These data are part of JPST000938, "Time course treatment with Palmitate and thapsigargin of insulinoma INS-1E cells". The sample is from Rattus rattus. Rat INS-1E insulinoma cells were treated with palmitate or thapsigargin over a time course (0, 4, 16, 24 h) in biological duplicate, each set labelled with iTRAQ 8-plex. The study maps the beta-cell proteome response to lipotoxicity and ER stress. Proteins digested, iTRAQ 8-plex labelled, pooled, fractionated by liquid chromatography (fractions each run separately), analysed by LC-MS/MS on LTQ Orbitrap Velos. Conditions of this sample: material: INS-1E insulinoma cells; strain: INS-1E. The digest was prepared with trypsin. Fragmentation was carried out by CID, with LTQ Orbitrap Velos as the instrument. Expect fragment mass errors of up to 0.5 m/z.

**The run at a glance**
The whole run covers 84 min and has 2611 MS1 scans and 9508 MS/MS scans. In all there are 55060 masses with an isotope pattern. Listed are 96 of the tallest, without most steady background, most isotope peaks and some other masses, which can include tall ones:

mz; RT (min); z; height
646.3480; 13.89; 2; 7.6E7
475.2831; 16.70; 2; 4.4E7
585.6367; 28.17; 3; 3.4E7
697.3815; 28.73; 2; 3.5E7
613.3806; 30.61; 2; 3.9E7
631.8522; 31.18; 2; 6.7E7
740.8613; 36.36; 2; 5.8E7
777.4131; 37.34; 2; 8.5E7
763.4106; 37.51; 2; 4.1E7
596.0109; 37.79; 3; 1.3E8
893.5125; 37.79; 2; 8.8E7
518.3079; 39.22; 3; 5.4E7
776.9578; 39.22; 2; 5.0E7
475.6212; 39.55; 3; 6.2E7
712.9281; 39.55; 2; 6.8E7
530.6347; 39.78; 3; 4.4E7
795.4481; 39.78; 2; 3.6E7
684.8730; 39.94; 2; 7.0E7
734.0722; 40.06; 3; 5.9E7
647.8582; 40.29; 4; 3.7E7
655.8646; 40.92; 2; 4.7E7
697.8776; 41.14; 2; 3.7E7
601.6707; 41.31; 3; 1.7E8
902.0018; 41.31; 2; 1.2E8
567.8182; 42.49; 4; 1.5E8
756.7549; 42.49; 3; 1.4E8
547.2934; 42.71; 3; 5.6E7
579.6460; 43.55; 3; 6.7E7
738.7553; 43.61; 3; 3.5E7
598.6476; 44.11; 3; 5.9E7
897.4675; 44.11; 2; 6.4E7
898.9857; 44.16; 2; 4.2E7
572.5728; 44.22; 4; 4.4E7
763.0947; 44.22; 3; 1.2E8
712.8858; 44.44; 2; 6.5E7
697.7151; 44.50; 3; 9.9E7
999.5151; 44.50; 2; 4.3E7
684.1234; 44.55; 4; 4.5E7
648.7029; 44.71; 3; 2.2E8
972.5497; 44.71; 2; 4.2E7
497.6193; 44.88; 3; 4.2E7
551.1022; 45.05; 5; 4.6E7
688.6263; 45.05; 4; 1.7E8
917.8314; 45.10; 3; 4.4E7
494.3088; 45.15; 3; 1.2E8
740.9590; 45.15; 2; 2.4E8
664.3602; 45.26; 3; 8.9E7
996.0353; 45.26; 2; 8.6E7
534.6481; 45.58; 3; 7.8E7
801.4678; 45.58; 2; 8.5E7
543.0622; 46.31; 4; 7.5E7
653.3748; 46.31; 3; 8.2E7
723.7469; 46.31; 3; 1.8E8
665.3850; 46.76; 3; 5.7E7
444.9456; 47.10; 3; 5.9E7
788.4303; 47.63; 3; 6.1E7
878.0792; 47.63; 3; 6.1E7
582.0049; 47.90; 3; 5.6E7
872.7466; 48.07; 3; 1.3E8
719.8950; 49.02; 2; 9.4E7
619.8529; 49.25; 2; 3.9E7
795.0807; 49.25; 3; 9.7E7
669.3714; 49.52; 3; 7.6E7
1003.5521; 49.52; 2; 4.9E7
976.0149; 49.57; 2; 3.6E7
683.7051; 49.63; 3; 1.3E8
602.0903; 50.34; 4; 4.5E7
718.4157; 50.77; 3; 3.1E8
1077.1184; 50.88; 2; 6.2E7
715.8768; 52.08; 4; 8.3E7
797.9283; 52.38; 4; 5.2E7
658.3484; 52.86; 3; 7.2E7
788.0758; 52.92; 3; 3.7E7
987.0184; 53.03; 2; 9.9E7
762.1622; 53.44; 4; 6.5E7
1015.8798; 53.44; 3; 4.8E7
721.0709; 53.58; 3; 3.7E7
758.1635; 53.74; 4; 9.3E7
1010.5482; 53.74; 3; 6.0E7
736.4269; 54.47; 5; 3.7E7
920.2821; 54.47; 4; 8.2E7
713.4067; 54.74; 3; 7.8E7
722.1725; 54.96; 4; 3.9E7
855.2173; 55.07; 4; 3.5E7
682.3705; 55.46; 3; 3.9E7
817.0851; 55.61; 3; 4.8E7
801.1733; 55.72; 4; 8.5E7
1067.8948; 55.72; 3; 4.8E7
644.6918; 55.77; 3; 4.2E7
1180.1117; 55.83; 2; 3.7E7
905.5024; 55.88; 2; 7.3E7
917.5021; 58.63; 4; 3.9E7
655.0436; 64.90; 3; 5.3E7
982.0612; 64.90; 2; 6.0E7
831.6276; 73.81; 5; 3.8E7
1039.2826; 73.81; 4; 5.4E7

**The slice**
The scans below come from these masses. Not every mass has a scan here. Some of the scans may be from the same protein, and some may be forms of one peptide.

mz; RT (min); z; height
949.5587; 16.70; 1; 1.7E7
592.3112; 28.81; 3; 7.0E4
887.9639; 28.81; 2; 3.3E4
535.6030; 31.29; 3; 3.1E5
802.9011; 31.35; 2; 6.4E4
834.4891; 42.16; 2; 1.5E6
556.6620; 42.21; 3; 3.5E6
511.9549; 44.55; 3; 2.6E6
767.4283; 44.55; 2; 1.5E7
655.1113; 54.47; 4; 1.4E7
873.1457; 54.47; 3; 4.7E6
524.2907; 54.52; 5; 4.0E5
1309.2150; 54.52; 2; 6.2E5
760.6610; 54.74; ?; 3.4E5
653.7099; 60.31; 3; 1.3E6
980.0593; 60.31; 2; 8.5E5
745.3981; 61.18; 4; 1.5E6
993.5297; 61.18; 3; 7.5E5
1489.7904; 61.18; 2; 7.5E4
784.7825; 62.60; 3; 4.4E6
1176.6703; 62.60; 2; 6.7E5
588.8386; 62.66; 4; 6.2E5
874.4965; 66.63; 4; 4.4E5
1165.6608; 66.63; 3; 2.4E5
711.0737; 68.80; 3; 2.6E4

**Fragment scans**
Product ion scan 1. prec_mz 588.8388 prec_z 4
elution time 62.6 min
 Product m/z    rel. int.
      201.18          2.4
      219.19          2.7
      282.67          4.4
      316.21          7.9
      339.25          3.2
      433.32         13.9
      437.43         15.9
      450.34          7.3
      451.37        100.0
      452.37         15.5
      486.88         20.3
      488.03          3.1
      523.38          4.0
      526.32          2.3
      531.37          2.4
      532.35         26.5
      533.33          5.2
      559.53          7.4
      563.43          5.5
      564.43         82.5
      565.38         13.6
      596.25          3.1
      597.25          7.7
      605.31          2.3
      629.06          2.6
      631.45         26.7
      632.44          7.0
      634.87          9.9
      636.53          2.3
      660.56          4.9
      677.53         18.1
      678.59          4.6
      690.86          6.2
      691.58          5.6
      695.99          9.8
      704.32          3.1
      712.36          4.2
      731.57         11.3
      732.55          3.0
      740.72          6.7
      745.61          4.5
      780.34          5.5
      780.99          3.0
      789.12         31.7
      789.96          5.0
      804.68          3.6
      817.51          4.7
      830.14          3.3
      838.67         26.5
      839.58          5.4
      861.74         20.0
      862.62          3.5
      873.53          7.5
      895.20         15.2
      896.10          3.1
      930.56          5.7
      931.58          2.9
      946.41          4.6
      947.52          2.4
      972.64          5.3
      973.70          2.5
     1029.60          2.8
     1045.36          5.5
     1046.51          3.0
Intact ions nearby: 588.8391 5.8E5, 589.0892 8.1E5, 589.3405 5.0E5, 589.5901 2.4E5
Putative peptide: [iTRAQ8plex]-QVVNQVW[Dioxidation]EAADVLIK[iTRAQ8plex]
Conf.: 85%
Other possibilities: something else, probability 15%
From: E3 ubiquitin-protein ligase HUWE1 (Huwe1, P51593, Rattus norvegicus)
Peaks accounted for:
- y(1), 451.37
- y(2), 564.43
- b(11)^2+, 789.12
- b(3), 631.45
- b(2), 532.35
- b(12)^2+, 838.67
- b(6)^2+, 486.88
- y(12)^2+, 861.74
- y(3), 677.53
- b(5)^2+ or y(5)-H2O^2+, 437.43
- y(1) 13C, 452.37
- b(13)^2+, 895.20
- b(1), 433.32
- y(2) 13C, 565.38
- b(10)^2+ or y(10)-H2O^2+, 731.57
- b(9)^2+, 695.99
- b(5), 873.53
- b(3) 13C, 632.44
- b(6), 972.64
- b(2) 13C, 533.33
- y(3) 13C, 678.59
- b(4), 745.61
- y(11)^2+, 804.68
- b(6) 13C, 973.70

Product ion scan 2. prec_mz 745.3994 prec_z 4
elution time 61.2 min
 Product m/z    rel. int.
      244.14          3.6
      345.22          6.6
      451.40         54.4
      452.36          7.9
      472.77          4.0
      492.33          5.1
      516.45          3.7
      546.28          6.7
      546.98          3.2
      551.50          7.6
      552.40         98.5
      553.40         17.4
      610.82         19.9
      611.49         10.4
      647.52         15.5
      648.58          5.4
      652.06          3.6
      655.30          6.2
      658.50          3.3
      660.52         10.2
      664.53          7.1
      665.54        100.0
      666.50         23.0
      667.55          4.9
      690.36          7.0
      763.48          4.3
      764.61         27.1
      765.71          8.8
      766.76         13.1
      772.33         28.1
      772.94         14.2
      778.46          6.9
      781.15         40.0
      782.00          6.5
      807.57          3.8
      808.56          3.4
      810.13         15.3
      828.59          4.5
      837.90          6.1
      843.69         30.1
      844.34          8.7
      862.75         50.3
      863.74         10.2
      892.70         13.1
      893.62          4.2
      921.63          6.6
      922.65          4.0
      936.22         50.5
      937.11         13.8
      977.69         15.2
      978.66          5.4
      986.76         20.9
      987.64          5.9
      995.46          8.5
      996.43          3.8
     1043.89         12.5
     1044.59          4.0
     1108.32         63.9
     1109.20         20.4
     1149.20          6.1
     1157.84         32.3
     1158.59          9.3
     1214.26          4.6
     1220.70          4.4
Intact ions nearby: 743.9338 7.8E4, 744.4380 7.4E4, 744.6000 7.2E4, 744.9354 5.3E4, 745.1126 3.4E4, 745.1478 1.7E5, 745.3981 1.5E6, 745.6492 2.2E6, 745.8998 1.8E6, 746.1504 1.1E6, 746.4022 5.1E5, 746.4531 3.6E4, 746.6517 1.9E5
Putative peptide: [iTRAQ8plex]-ILEFHFEPNEYFTNEVLTK[iTRAQ8plex]
Conf.: 99%
From: Nucleosome assembly protein 1-like 1 (Nap1l1, G3V6H9, Rattus norvegicus)
Peaks accounted for:
- y(3), 665.54
- y(2), 552.40
- b(15)^2+, 1108.32
- y(1), 451.40
- b(12)^2+, 936.22
- b(11)^2+, 862.75
- b(10)^2+, 781.15
- b(16)^2+, 1157.84
- y(4), 764.61
- y(3) 13C, 666.50
- b(13)^2+, 986.76
- b(7)^2+, 610.82
- y(2) 13C, 553.40
- y(3)-H2O, 647.52
- b(13)-H2O^2+, 977.69
- b(14)^2+, 1043.89
- b(3), 660.52
- y(4) 13C, 765.71
- y(1) 13C, 452.36
- b(17)^2+, 1214.26
- b(7), 1220.70
- b(4), 807.57

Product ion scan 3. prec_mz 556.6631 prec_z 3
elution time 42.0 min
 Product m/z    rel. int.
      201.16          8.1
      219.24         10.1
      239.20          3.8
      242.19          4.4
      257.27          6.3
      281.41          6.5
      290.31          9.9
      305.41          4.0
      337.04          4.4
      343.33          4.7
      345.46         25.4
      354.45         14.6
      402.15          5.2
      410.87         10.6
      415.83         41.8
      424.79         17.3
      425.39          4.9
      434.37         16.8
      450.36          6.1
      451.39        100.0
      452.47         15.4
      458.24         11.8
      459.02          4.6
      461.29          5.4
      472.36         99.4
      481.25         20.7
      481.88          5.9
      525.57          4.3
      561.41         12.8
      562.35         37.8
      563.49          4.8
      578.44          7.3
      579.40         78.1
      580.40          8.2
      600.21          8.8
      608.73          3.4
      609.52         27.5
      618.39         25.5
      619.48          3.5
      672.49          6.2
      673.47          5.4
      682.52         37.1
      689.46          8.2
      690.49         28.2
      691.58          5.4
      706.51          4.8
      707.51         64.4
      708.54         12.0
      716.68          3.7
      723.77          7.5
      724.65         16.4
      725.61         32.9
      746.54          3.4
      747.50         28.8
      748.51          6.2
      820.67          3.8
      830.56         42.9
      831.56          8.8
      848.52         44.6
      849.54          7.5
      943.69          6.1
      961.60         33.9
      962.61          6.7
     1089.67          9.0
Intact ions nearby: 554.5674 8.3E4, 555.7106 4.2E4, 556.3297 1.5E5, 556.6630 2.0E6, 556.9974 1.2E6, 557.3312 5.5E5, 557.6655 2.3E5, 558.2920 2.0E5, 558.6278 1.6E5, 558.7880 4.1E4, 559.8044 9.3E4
Putative peptide: [iTRAQ8plex]-ELAETLQQK[iTRAQ8plex]
Conf.: 99%
From: peptidyl-tRNA hydrolase (Ptrhd1, D3ZBG6, Rattus norvegicus)
Peaks accounted for:
- y(1), 451.39
- b(6)-H2O^2+, 472.36
- y(2), 579.40
- y(3), 707.51
- b(5), 848.52
- b(5)-H2O, 830.56
- b(5)-H2O^2+, 415.83
- b(6), 961.60
- b(4), 747.50
- y(3)-NH3, 690.49
- b(3), 618.39
- b(6)^2+, 481.25
- b(5)^2+, 424.79
- b(1) or y(1)-NH3, 434.37
- y(1) 13C, 452.47
- y(3)^2+, 354.45
- y(7)^2+ or y(2)-H2O, 561.41
- y(3) 13C, 708.54
- y(4)^2+, 410.87
- y(2)^2+, 290.31
- b(7), 1089.67
- b(5)-H2O 13C, 831.56
- y(2) 13C, 580.40
- y(3)-H2O, 689.46
- b(5) 13C, 849.54
- b(6) 13C, 962.61
- b(4) 13C, 748.51
- b(6)-H2O, 943.69
- y(3)-NH3 13C, 691.58
- y(5)^2+, 461.29
- y(4), 820.67
- b(3) 13C, 619.48

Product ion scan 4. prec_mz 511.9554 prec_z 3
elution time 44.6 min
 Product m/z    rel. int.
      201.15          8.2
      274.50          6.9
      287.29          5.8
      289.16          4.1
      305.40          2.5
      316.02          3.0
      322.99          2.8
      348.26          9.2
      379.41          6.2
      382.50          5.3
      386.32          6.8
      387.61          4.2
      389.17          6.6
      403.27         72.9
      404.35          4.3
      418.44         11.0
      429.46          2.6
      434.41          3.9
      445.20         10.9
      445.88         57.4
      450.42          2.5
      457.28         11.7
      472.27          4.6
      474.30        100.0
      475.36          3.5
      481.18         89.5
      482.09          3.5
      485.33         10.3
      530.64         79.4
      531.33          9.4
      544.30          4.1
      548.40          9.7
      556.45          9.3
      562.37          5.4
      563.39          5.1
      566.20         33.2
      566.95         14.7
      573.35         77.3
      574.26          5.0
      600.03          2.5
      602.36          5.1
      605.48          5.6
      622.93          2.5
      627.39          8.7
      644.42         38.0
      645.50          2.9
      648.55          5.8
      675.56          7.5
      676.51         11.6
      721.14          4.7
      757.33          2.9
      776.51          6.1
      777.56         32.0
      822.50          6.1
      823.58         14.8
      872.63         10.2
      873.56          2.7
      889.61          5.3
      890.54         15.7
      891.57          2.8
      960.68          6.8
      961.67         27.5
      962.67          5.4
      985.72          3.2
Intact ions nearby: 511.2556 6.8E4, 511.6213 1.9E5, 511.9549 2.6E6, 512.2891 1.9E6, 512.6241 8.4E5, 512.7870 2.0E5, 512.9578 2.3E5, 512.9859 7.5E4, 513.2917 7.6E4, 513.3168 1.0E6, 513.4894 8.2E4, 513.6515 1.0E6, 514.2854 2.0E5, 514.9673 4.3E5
Putative peptide: [iTRAQ8plex]-LTEELAVANNR
Conf.: 99%
From: Protein RUFY3 (Rufy3, Q5FVJ0, Rattus norvegicus)
Peaks accounted for:
- y(4), 474.30
- b(6)^2+, 481.18
- b(7)^2+, 530.64
- y(5), 573.35
- y(3), 403.27
- b(5)^2+, 445.88
- y(6), 644.42
- b(8)^2+, 566.20
- b(4), 777.56
- b(6), 961.67
- b(5), 890.54
- y(4)-NH3, 457.28
- b(1), 418.44
- b(5)-H2O, 872.63
- y(6)-NH3, 627.39
- y(7)^2+, 379.41
- y(5)^2+, 287.29
- b(3), 648.55
- b(6) 13C, 962.67
- y(5) 13C, 574.26
- y(3) 13C, 404.35
- y(2), 289.16
- y(4) 13C, 475.36
- y(6) 13C, 645.50
- b(5) 13C, 891.57
- b(5)-H2O 13C, 873.56

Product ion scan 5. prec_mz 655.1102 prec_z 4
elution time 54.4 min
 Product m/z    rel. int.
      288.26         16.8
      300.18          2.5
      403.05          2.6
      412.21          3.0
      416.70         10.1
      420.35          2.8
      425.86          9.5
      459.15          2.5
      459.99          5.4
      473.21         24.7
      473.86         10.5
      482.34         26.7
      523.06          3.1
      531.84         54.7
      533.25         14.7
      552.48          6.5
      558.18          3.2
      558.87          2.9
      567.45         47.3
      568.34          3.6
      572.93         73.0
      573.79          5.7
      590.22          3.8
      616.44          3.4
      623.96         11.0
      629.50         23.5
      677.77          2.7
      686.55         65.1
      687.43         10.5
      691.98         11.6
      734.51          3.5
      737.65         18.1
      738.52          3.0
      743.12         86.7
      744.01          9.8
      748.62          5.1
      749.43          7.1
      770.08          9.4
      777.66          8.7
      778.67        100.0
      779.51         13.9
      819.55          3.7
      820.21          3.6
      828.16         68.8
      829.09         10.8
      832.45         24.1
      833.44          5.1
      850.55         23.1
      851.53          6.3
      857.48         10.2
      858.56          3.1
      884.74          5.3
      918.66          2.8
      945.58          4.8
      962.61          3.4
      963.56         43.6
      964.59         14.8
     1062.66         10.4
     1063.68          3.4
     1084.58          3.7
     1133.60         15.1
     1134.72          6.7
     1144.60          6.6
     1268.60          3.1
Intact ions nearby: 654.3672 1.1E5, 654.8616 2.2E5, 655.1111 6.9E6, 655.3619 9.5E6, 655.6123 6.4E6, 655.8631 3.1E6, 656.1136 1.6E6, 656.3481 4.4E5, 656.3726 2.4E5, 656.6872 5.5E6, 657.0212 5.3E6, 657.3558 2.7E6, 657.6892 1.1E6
Putative peptide: [iTRAQ8plex]-DITDTLVAINIPEGAHHLDLR
Conf.: 99%
From: Lysosomal Pro-X carboxypeptidase (Prcp, D4AA31, Rattus norvegicus)
Peaks accounted for:
- y(14)^2+, 778.67
- y(13)^2+, 743.12
- y(10)^2+, 572.93
- y(15)^2+, 828.16
- y(12)^2+, 686.55
- b(7)^2+, 531.84
- b(8)^2+, 567.45
- b(6), 963.56
- b(6)^2+, 482.34
- b(5)-H2O, 832.45
- y(11)^2+, 629.50
- b(5) or b(13)^2+, 850.55
- b(11)^2+, 737.65
- y(2), 288.26
- b(8), 1133.60
- b(6) 13C, 964.59
- b(2), 533.25
- y(17)^3+ or b(9)^2+, 623.96
- b(7), 1062.66
- b(5)^2+, 425.86
- b(4), 749.43
- b(8) 13C, 1134.72
- y(10), 1144.60
- y(16)^2+, 884.74
- b(5)-H2O 13C, 833.44
- b(6)-H2O, 945.58
- b(7) 13C, 1063.68
- b(3)-H2O, 616.44
- b(1), 420.35
- y(8), 918.66

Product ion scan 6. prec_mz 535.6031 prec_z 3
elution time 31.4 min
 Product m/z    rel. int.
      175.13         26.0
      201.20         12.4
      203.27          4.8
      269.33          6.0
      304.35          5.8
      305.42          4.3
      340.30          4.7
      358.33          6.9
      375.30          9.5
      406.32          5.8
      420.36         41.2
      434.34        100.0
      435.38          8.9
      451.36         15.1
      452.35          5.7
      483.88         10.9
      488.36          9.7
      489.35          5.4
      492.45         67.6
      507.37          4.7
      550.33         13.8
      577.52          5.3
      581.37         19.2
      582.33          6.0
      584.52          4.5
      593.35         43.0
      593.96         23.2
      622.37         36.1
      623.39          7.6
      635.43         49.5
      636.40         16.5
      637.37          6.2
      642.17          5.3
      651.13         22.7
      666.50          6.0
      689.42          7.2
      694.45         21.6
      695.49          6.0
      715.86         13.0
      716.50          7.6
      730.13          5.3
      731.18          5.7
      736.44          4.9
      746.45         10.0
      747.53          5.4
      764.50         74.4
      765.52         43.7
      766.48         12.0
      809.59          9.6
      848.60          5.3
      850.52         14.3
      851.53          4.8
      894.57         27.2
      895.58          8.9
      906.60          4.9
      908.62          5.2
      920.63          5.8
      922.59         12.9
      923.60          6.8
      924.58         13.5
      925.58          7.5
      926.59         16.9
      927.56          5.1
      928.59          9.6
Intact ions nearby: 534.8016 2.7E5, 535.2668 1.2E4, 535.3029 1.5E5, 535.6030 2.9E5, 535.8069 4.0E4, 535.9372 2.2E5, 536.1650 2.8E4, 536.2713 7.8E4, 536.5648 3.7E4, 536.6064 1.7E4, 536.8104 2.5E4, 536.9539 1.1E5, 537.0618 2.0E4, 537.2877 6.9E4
Putative peptide: [iTRAQ8plex]-DSDNYRVFER
Conf.: 99%
From: Endoplasmic reticulum resident protein 44 (Erp44, A6KJF6, Rattus norvegicus)
Peaks accounted for:
- y(7)^2+, 492.45
- y(9)^2+, 593.35
- b(1), 420.36
- b(3), 622.37
- y(1), 175.13
- y(3), 451.36
- y(4), 550.33
- b(9)^2+, 715.86
- b(3) 13C, 623.39
- y(2), 304.35
- y(3) 13C, 452.35
- b(4), 736.44
- b(2), 507.37

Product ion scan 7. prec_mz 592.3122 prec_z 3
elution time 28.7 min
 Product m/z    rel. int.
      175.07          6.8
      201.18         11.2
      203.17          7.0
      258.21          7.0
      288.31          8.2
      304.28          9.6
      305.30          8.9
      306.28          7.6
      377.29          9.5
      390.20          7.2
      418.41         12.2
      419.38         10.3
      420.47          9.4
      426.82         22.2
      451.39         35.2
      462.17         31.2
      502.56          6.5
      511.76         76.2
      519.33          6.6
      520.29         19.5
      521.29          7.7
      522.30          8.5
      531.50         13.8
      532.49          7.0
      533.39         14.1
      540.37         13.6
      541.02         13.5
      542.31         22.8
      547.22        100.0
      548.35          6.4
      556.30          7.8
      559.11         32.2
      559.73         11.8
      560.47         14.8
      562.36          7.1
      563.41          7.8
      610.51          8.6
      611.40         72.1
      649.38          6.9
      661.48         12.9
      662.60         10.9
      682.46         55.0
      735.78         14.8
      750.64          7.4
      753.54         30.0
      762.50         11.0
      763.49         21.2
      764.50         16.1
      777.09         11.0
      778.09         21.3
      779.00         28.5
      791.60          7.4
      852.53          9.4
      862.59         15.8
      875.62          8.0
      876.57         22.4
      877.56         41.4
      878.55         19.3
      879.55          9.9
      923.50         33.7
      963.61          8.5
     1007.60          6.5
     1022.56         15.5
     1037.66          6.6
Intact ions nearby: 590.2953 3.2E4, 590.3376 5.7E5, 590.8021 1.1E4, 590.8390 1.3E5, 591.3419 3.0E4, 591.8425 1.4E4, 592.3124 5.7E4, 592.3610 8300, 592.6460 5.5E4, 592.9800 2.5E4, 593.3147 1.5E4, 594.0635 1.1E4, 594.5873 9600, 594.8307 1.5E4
Putative peptide: [iTRAQ8plex]-AEM[Oxidation]EAAVAAC[Carbamidomethyl]K[iTRAQ8plex]
Conf.: 99%
From: Methylmalonate-semialdehyde/malonate-semialdehyde dehydrogenase [acylating], mitochondrial (Aldh6a1, Q02253, Rattus norvegicus)
Peaks accounted for:
- b(8)^2+, 547.22
- b(7)^2+, 511.76
- y(2), 611.40
- y(3), 682.46
- y(1), 451.39
- b(6) or y(6), 923.50
- y(6)^2+ or b(6)^2+, 462.17
- y(4), 753.54
- y(5)^2+ or b(5)^2+, 426.82
- b(4)-H2O, 763.49
- b(7), 1022.56
- y(4)^2+, 377.29
- y(5) or b(5), 852.53
- y(8)^2+, 562.36

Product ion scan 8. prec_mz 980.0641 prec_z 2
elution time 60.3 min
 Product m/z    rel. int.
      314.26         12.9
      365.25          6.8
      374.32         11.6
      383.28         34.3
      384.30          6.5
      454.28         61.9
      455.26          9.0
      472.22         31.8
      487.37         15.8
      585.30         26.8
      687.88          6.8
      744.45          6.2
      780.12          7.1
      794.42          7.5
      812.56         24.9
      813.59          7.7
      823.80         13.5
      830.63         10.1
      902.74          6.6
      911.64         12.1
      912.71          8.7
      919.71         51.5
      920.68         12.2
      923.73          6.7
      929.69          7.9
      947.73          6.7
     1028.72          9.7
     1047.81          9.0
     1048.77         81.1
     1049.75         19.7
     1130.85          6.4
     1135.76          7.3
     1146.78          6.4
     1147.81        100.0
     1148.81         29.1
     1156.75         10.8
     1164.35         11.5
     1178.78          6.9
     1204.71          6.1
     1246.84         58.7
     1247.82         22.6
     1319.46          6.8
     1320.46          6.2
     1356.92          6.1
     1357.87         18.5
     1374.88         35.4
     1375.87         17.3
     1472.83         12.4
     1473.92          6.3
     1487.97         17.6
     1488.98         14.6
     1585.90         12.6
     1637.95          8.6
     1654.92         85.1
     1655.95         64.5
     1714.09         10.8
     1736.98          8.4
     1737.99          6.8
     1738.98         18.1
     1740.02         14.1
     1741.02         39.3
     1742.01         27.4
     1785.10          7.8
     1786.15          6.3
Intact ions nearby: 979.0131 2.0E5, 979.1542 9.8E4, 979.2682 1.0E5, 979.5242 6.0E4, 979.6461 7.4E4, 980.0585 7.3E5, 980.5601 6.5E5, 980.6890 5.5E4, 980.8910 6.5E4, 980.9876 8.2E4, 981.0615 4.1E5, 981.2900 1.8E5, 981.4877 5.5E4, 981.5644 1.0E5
Putative peptide: [Acetyl]-AAESALQVVEK[iTRAQ8plex]LQAR
Conf.: 99%
From: Elongin-A (Eloa, Q63187, Rattus norvegicus)
Peaks accounted for:
- y(7), 1147.81
- y(6), 1048.77
- b(5)-H2O, 454.28
- y(8), 1246.84
- y(5), 919.71
- y(9), 1374.88
- b(4)-H2O, 383.28
- b(5), 472.22
- y(7) 13C, 1148.81
- b(6), 585.30
- b(8), 812.56
- y(8) 13C, 1247.82
- y(6) 13C, 1049.75
- y(9)-NH3, 1357.87
- y(10), 1487.97
- y(9) 13C, 1375.87
- y(4), 487.37
- y(10) 13C, 1488.98
- y(12)^2+, 823.80
- b(3), 314.26
- b(12), 1585.90
- b(11), 1472.83
- y(5) 13C, 920.68
- b(9), 911.64
- y(3), 374.32
- b(13), 1714.09
- b(5)-H2O 13C, 455.26
- b(9) 13C, 912.71
- b(14), 1785.10
- b(8) 13C, 813.59
- b(8)-H2O, 794.42
- y(11)^2+, 780.12
- y(9)^2+, 687.88
- y(14)^2+, 923.73
- y(5)-NH3, 902.74
- b(4)-H2O 13C, 384.30
- y(7)-NH3, 1130.85
- b(14) 13C, 1786.15
- b(11) 13C, 1473.92
- y(10)^2+, 744.45
- y(9)-H2O, 1356.92

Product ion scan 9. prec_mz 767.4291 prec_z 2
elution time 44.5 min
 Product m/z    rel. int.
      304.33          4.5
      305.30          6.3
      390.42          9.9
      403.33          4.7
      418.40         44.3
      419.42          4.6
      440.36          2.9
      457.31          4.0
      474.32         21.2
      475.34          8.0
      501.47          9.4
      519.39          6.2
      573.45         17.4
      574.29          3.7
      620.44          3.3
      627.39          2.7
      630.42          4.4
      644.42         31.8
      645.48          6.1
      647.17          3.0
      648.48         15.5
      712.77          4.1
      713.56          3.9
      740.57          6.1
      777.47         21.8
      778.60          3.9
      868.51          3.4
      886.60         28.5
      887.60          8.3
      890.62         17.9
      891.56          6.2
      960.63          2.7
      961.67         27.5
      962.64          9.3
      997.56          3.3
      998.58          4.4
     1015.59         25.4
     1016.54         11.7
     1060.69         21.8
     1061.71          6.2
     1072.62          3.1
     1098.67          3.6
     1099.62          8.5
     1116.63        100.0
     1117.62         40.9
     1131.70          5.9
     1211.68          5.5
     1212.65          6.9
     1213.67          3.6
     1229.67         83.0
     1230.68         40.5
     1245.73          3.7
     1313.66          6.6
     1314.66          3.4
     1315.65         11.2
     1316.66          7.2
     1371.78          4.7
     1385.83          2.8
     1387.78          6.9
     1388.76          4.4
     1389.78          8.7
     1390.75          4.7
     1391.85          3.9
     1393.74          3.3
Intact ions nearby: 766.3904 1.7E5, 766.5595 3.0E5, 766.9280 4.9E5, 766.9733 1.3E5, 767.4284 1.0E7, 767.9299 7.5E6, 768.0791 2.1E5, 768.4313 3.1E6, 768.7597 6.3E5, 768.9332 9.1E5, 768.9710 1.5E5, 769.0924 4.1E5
The same neutral mass as scan 4, in a different charge state and at about the same time. The peaks in common include that scan's b(3), b(4), b(5), b(6), y(3), y(4), y(5) and y(6).
Putative peptide: [iTRAQ8plex]-LTEELAVANNR
Conf.: 99%
From: Protein RUFY3 (Rufy3, Q5FVJ0, Rattus norvegicus)
Peaks accounted for:
- y(10), 1116.63
- b(1), 418.40
- y(10) 13C, 1117.62
- y(6), 644.42
- y(8), 886.60
- b(6), 961.67
- y(9), 1015.59
- b(4), 777.47
- b(7), 1060.69
- y(4), 474.32
- b(5), 890.62
- y(5), 573.45
- b(3), 648.48
- y(9) 13C, 1016.54
- a(1), 390.42
- b(2)-H2O, 501.47
- b(6) 13C, 962.64
- y(10)-NH3, 1099.62
- y(8) 13C, 887.60
- y(4) 13C, 475.34
- b(2), 519.39
- b(7) 13C, 1061.71
- b(5) 13C, 891.56
- y(6) 13C, 645.48
- y(7)-NH3, 740.57
- b(8), 1131.70
- y(3), 403.33
- b(1) 13C, 419.42
- y(9)-NH3, 998.58
- b(3)-H2O, 630.42
- y(4)-NH3, 457.31
- b(4) 13C, 778.60
- y(5) 13C, 574.29
- b(9), 1245.73
- y(10)-H2O, 1098.67
- y(8)-H2O, 868.51
- y(9)-H2O, 997.56
- a(3), 620.44
- y(6)-NH3, 627.39

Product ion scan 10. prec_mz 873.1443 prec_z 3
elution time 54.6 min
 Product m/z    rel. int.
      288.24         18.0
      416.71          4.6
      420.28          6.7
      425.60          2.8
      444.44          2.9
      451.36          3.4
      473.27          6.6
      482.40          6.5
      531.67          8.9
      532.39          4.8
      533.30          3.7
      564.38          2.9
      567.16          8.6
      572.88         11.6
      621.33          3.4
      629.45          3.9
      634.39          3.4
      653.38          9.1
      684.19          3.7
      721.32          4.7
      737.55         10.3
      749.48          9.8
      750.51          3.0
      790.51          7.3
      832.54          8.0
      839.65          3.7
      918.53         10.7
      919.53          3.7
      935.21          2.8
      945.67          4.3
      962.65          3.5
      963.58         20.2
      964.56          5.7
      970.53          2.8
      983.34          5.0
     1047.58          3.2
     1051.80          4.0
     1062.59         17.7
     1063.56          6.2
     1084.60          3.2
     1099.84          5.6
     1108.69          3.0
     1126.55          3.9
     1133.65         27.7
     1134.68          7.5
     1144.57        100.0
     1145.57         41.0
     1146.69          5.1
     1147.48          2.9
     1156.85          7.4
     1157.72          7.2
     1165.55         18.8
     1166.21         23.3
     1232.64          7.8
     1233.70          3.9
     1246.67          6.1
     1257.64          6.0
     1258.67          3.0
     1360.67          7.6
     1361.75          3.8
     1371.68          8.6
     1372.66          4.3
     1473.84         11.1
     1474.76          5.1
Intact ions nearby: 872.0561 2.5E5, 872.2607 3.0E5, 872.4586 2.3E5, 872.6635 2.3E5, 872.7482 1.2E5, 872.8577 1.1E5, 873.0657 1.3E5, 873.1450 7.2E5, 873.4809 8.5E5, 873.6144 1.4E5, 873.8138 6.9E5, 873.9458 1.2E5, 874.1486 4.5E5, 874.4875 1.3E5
The same neutral mass as scan 5, at another charge and at about the same time. Shared peaks include scan 5's b(7), b(8), b(11)^2+, y(2), y(8), y(10), y(10)^2+ and y(11)^2+.
Putative peptide: [iTRAQ8plex]-DITDTLVAINIPEGAHHLDLR
Conf.: 99%
From: Lysosomal Pro-X carboxypeptidase (Prcp, D4AA31, Rattus norvegicus)
Peaks accounted for:
- y(10), 1144.57
- y(10) 13C, 1145.57
- b(8), 1133.65
- b(6), 963.58
- b(19)^2+, 1165.55
- y(2), 288.24
- b(7), 1062.59
- y(10)^2+, 572.88
- b(11), 1473.84
- y(8), 918.53
- b(11)^2+, 737.55
- b(4), 749.48
- y(5), 653.38
- y(12), 1371.68
- b(5)-H2O, 832.54
- b(10), 1360.67
- b(8) 13C, 1134.68
- y(6), 790.51
- b(1), 420.28
- b(7) 13C, 1063.56
- b(9), 1246.67
- y(11), 1257.64
- b(6) 13C, 964.56
- b(11) 13C, 1474.76
- y(12) 13C, 1372.66
- b(17)^2+, 1051.80
- y(11)^2+, 629.45
- y(10)-H2O, 1126.55
- b(10) 13C, 1361.75
- y(8) 13C, 919.53
- b(3), 634.39
- y(9), 1047.58
- b(4) 13C, 750.51
- y(11) 13C, 1258.67
- y(17)^2+, 935.21

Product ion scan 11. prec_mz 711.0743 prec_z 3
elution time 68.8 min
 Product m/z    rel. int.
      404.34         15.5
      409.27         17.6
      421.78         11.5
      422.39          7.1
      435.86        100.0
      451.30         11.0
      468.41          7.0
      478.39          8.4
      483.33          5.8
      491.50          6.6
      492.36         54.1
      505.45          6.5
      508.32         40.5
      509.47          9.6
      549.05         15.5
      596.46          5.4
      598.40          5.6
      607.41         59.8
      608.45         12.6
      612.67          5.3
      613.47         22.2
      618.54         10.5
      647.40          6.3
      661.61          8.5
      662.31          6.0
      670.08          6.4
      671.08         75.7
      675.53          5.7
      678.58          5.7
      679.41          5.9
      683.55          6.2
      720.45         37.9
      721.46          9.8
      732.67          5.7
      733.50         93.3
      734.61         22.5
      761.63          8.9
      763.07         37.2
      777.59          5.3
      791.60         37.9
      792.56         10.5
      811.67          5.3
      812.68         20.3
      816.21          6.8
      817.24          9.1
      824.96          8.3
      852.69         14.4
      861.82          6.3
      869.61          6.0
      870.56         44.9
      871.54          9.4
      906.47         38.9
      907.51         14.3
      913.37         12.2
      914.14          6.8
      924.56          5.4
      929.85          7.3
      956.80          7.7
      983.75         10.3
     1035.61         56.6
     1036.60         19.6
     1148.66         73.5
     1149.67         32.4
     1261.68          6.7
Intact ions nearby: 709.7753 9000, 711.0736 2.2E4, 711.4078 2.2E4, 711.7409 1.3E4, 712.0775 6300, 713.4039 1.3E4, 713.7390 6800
Putative peptide: [iTRAQ8plex]-VTLDHIIEDALVVSFR
Conf.: 99%
From: PWWP domain containing 2A (Pwwp2a, A0A8I5ZT71, Rattus norvegicus)
Peaks accounted for:
- b(5)^2+, 435.86
- b(4), 733.50
- b(9)^2+, 671.08
- y(10), 1148.66
- y(5), 607.41
- y(9), 1035.61
- b(6)^2+, 492.36
- b(5), 870.56
- y(4), 508.32
- y(8), 906.47
- y(6), 720.45
- y(7), 791.60
- b(11)^2+, 763.07
- y(10) 13C, 1149.67
- b(4) 13C, 734.61
- b(8)^2+, 613.47
- b(12)^2+, 812.68
- y(9) 13C, 1036.60
- y(3), 409.27
- b(7)^2+, 549.05
- b(1), 404.34
- y(8) 13C, 907.51
- y(5) 13C, 608.45
- b(3), 618.54
- y(7) 13C, 792.56
- b(6), 983.75
- y(6) 13C, 721.46
- y(4) 13C, 509.47
- b(5) 13C, 871.54
- y(11), 1261.68
- b(2), 505.45

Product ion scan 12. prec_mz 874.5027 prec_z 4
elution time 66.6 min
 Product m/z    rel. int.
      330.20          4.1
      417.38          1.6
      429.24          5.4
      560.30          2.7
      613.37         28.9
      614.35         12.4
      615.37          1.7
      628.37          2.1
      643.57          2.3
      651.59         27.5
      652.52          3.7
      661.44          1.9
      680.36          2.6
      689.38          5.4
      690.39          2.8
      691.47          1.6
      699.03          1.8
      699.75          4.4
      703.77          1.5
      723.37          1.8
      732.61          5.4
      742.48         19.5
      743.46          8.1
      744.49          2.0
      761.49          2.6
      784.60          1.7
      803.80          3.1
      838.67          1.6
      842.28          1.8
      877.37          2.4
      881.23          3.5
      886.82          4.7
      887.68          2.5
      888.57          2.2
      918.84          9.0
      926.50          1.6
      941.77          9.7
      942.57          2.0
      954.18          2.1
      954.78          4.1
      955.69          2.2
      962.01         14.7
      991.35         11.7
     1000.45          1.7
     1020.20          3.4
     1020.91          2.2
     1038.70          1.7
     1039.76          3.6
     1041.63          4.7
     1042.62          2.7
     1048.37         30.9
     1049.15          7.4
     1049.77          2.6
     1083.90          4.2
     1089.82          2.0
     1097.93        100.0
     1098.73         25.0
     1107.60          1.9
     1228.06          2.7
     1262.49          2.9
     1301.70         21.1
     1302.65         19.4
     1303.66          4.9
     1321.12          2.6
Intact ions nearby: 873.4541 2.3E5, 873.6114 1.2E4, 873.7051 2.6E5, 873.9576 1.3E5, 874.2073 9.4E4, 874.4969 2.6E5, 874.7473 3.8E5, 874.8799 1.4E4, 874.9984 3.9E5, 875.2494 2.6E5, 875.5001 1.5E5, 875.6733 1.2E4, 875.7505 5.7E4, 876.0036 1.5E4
Putative peptide: [iTRAQ8plex]-VLK[iTRAQ8plex]NNIDSIFEVGGVPYSVLEPVLER
Conf.: 90%
From: Elongin-A (Eloa, Q63187, Rattus norvegicus)
Peaks accounted for:
- b(15)^2+, 1097.93
- b(14)^2+, 1048.37
- y(5), 613.37
- y(11)^2+, 651.59
- y(11), 1301.70
- y(6), 742.48
- y(11) 13C, 1302.65
- y(5) 13C, 614.35
- b(12)^2+, 991.35
- b(11)^2+, 941.77
- y(6) 13C, 743.46
- y(9), 1041.63
- y(9) 13C, 1042.62

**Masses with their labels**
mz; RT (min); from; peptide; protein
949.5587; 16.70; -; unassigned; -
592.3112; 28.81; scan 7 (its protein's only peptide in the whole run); [iTRAQ8plex]-AEM[Oxidation]EAAVAAC[Carbamidomethyl]K[iTRAQ8plex]; Aldh6a1 (rests on one peptide)
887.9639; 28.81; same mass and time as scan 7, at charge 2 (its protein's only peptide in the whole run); [iTRAQ8plex]-AEM[Oxidation]EAAVAAC[Carbamidomethyl]K[iTRAQ8plex]; Aldh6a1 (rests on one peptide)
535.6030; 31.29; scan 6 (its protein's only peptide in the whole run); [iTRAQ8plex]-DSDNYRVFER; Erp44 (rests on one peptide)
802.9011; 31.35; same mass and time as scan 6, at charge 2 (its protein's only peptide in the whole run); [iTRAQ8plex]-DSDNYRVFER; Erp44 (rests on one peptide)
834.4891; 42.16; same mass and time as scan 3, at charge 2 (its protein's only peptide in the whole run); [iTRAQ8plex]-ELAETLQQK[iTRAQ8plex]; Ptrhd1 (rests on one peptide)
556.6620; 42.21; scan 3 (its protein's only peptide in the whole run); [iTRAQ8plex]-ELAETLQQK[iTRAQ8plex]; Ptrhd1 (rests on one peptide)
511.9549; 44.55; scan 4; [iTRAQ8plex]-LTEELAVANNR; Rufy3
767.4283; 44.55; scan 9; [iTRAQ8plex]-LTEELAVANNR; Rufy3
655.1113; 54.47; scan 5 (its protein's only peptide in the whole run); [iTRAQ8plex]-DITDTLVAINIPEGAHHLDLR; Prcp (rests on one peptide)
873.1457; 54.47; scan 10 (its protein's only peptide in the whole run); [iTRAQ8plex]-DITDTLVAINIPEGAHHLDLR; Prcp (rests on one peptide)
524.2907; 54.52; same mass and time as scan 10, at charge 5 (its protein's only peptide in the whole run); [iTRAQ8plex]-DITDTLVAINIPEGAHHLDLR; Prcp (rests on one peptide)
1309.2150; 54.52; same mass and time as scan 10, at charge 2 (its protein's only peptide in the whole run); [iTRAQ8plex]-DITDTLVAINIPEGAHHLDLR; Prcp (rests on one peptide)
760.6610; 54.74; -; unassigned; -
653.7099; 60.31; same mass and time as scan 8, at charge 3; [Acetyl]-AAESALQVVEK[iTRAQ8plex]LQAR; Eloa
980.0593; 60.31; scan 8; [Acetyl]-AAESALQVVEK[iTRAQ8plex]LQAR; Eloa
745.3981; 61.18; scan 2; [iTRAQ8plex]-ILEFHFEPNEYFTNEVLTK[iTRAQ8plex]; Nap1l1
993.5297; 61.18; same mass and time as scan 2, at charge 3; [iTRAQ8plex]-ILEFHFEPNEYFTNEVLTK[iTRAQ8plex]; Nap1l1
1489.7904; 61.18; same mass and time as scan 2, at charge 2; [iTRAQ8plex]-ILEFHFEPNEYFTNEVLTK[iTRAQ8plex]; Nap1l1
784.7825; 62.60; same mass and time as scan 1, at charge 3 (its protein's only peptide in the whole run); [iTRAQ8plex]-QVVNQVW[Dioxidation]EAADVLIK[iTRAQ8plex]; Huwe1 (rests on one peptide)
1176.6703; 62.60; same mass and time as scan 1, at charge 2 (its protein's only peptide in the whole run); [iTRAQ8plex]-QVVNQVW[Dioxidation]EAADVLIK[iTRAQ8plex]; Huwe1 (rests on one peptide)
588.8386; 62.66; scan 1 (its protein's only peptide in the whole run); [iTRAQ8plex]-QVVNQVW[Dioxidation]EAADVLIK[iTRAQ8plex]; Huwe1 (rests on one peptide)
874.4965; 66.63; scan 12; [iTRAQ8plex]-VLK[iTRAQ8plex]NNIDSIFEVGGVPYSVLEPVLER; Eloa
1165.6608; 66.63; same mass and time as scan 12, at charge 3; [iTRAQ8plex]-VLK[iTRAQ8plex]NNIDSIFEVGGVPYSVLEPVLER; Eloa
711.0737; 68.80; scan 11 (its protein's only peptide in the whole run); [iTRAQ8plex]-VTLDHIIEDALVVSFR; Pwwp2a (rests on one peptide)

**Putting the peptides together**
- Scans 8 and 12: 2 peptides of Elongin-A (Eloa, Q63187, Rattus norvegicus). These scans cover residues 2-16 and 557-582 of its 773 residues.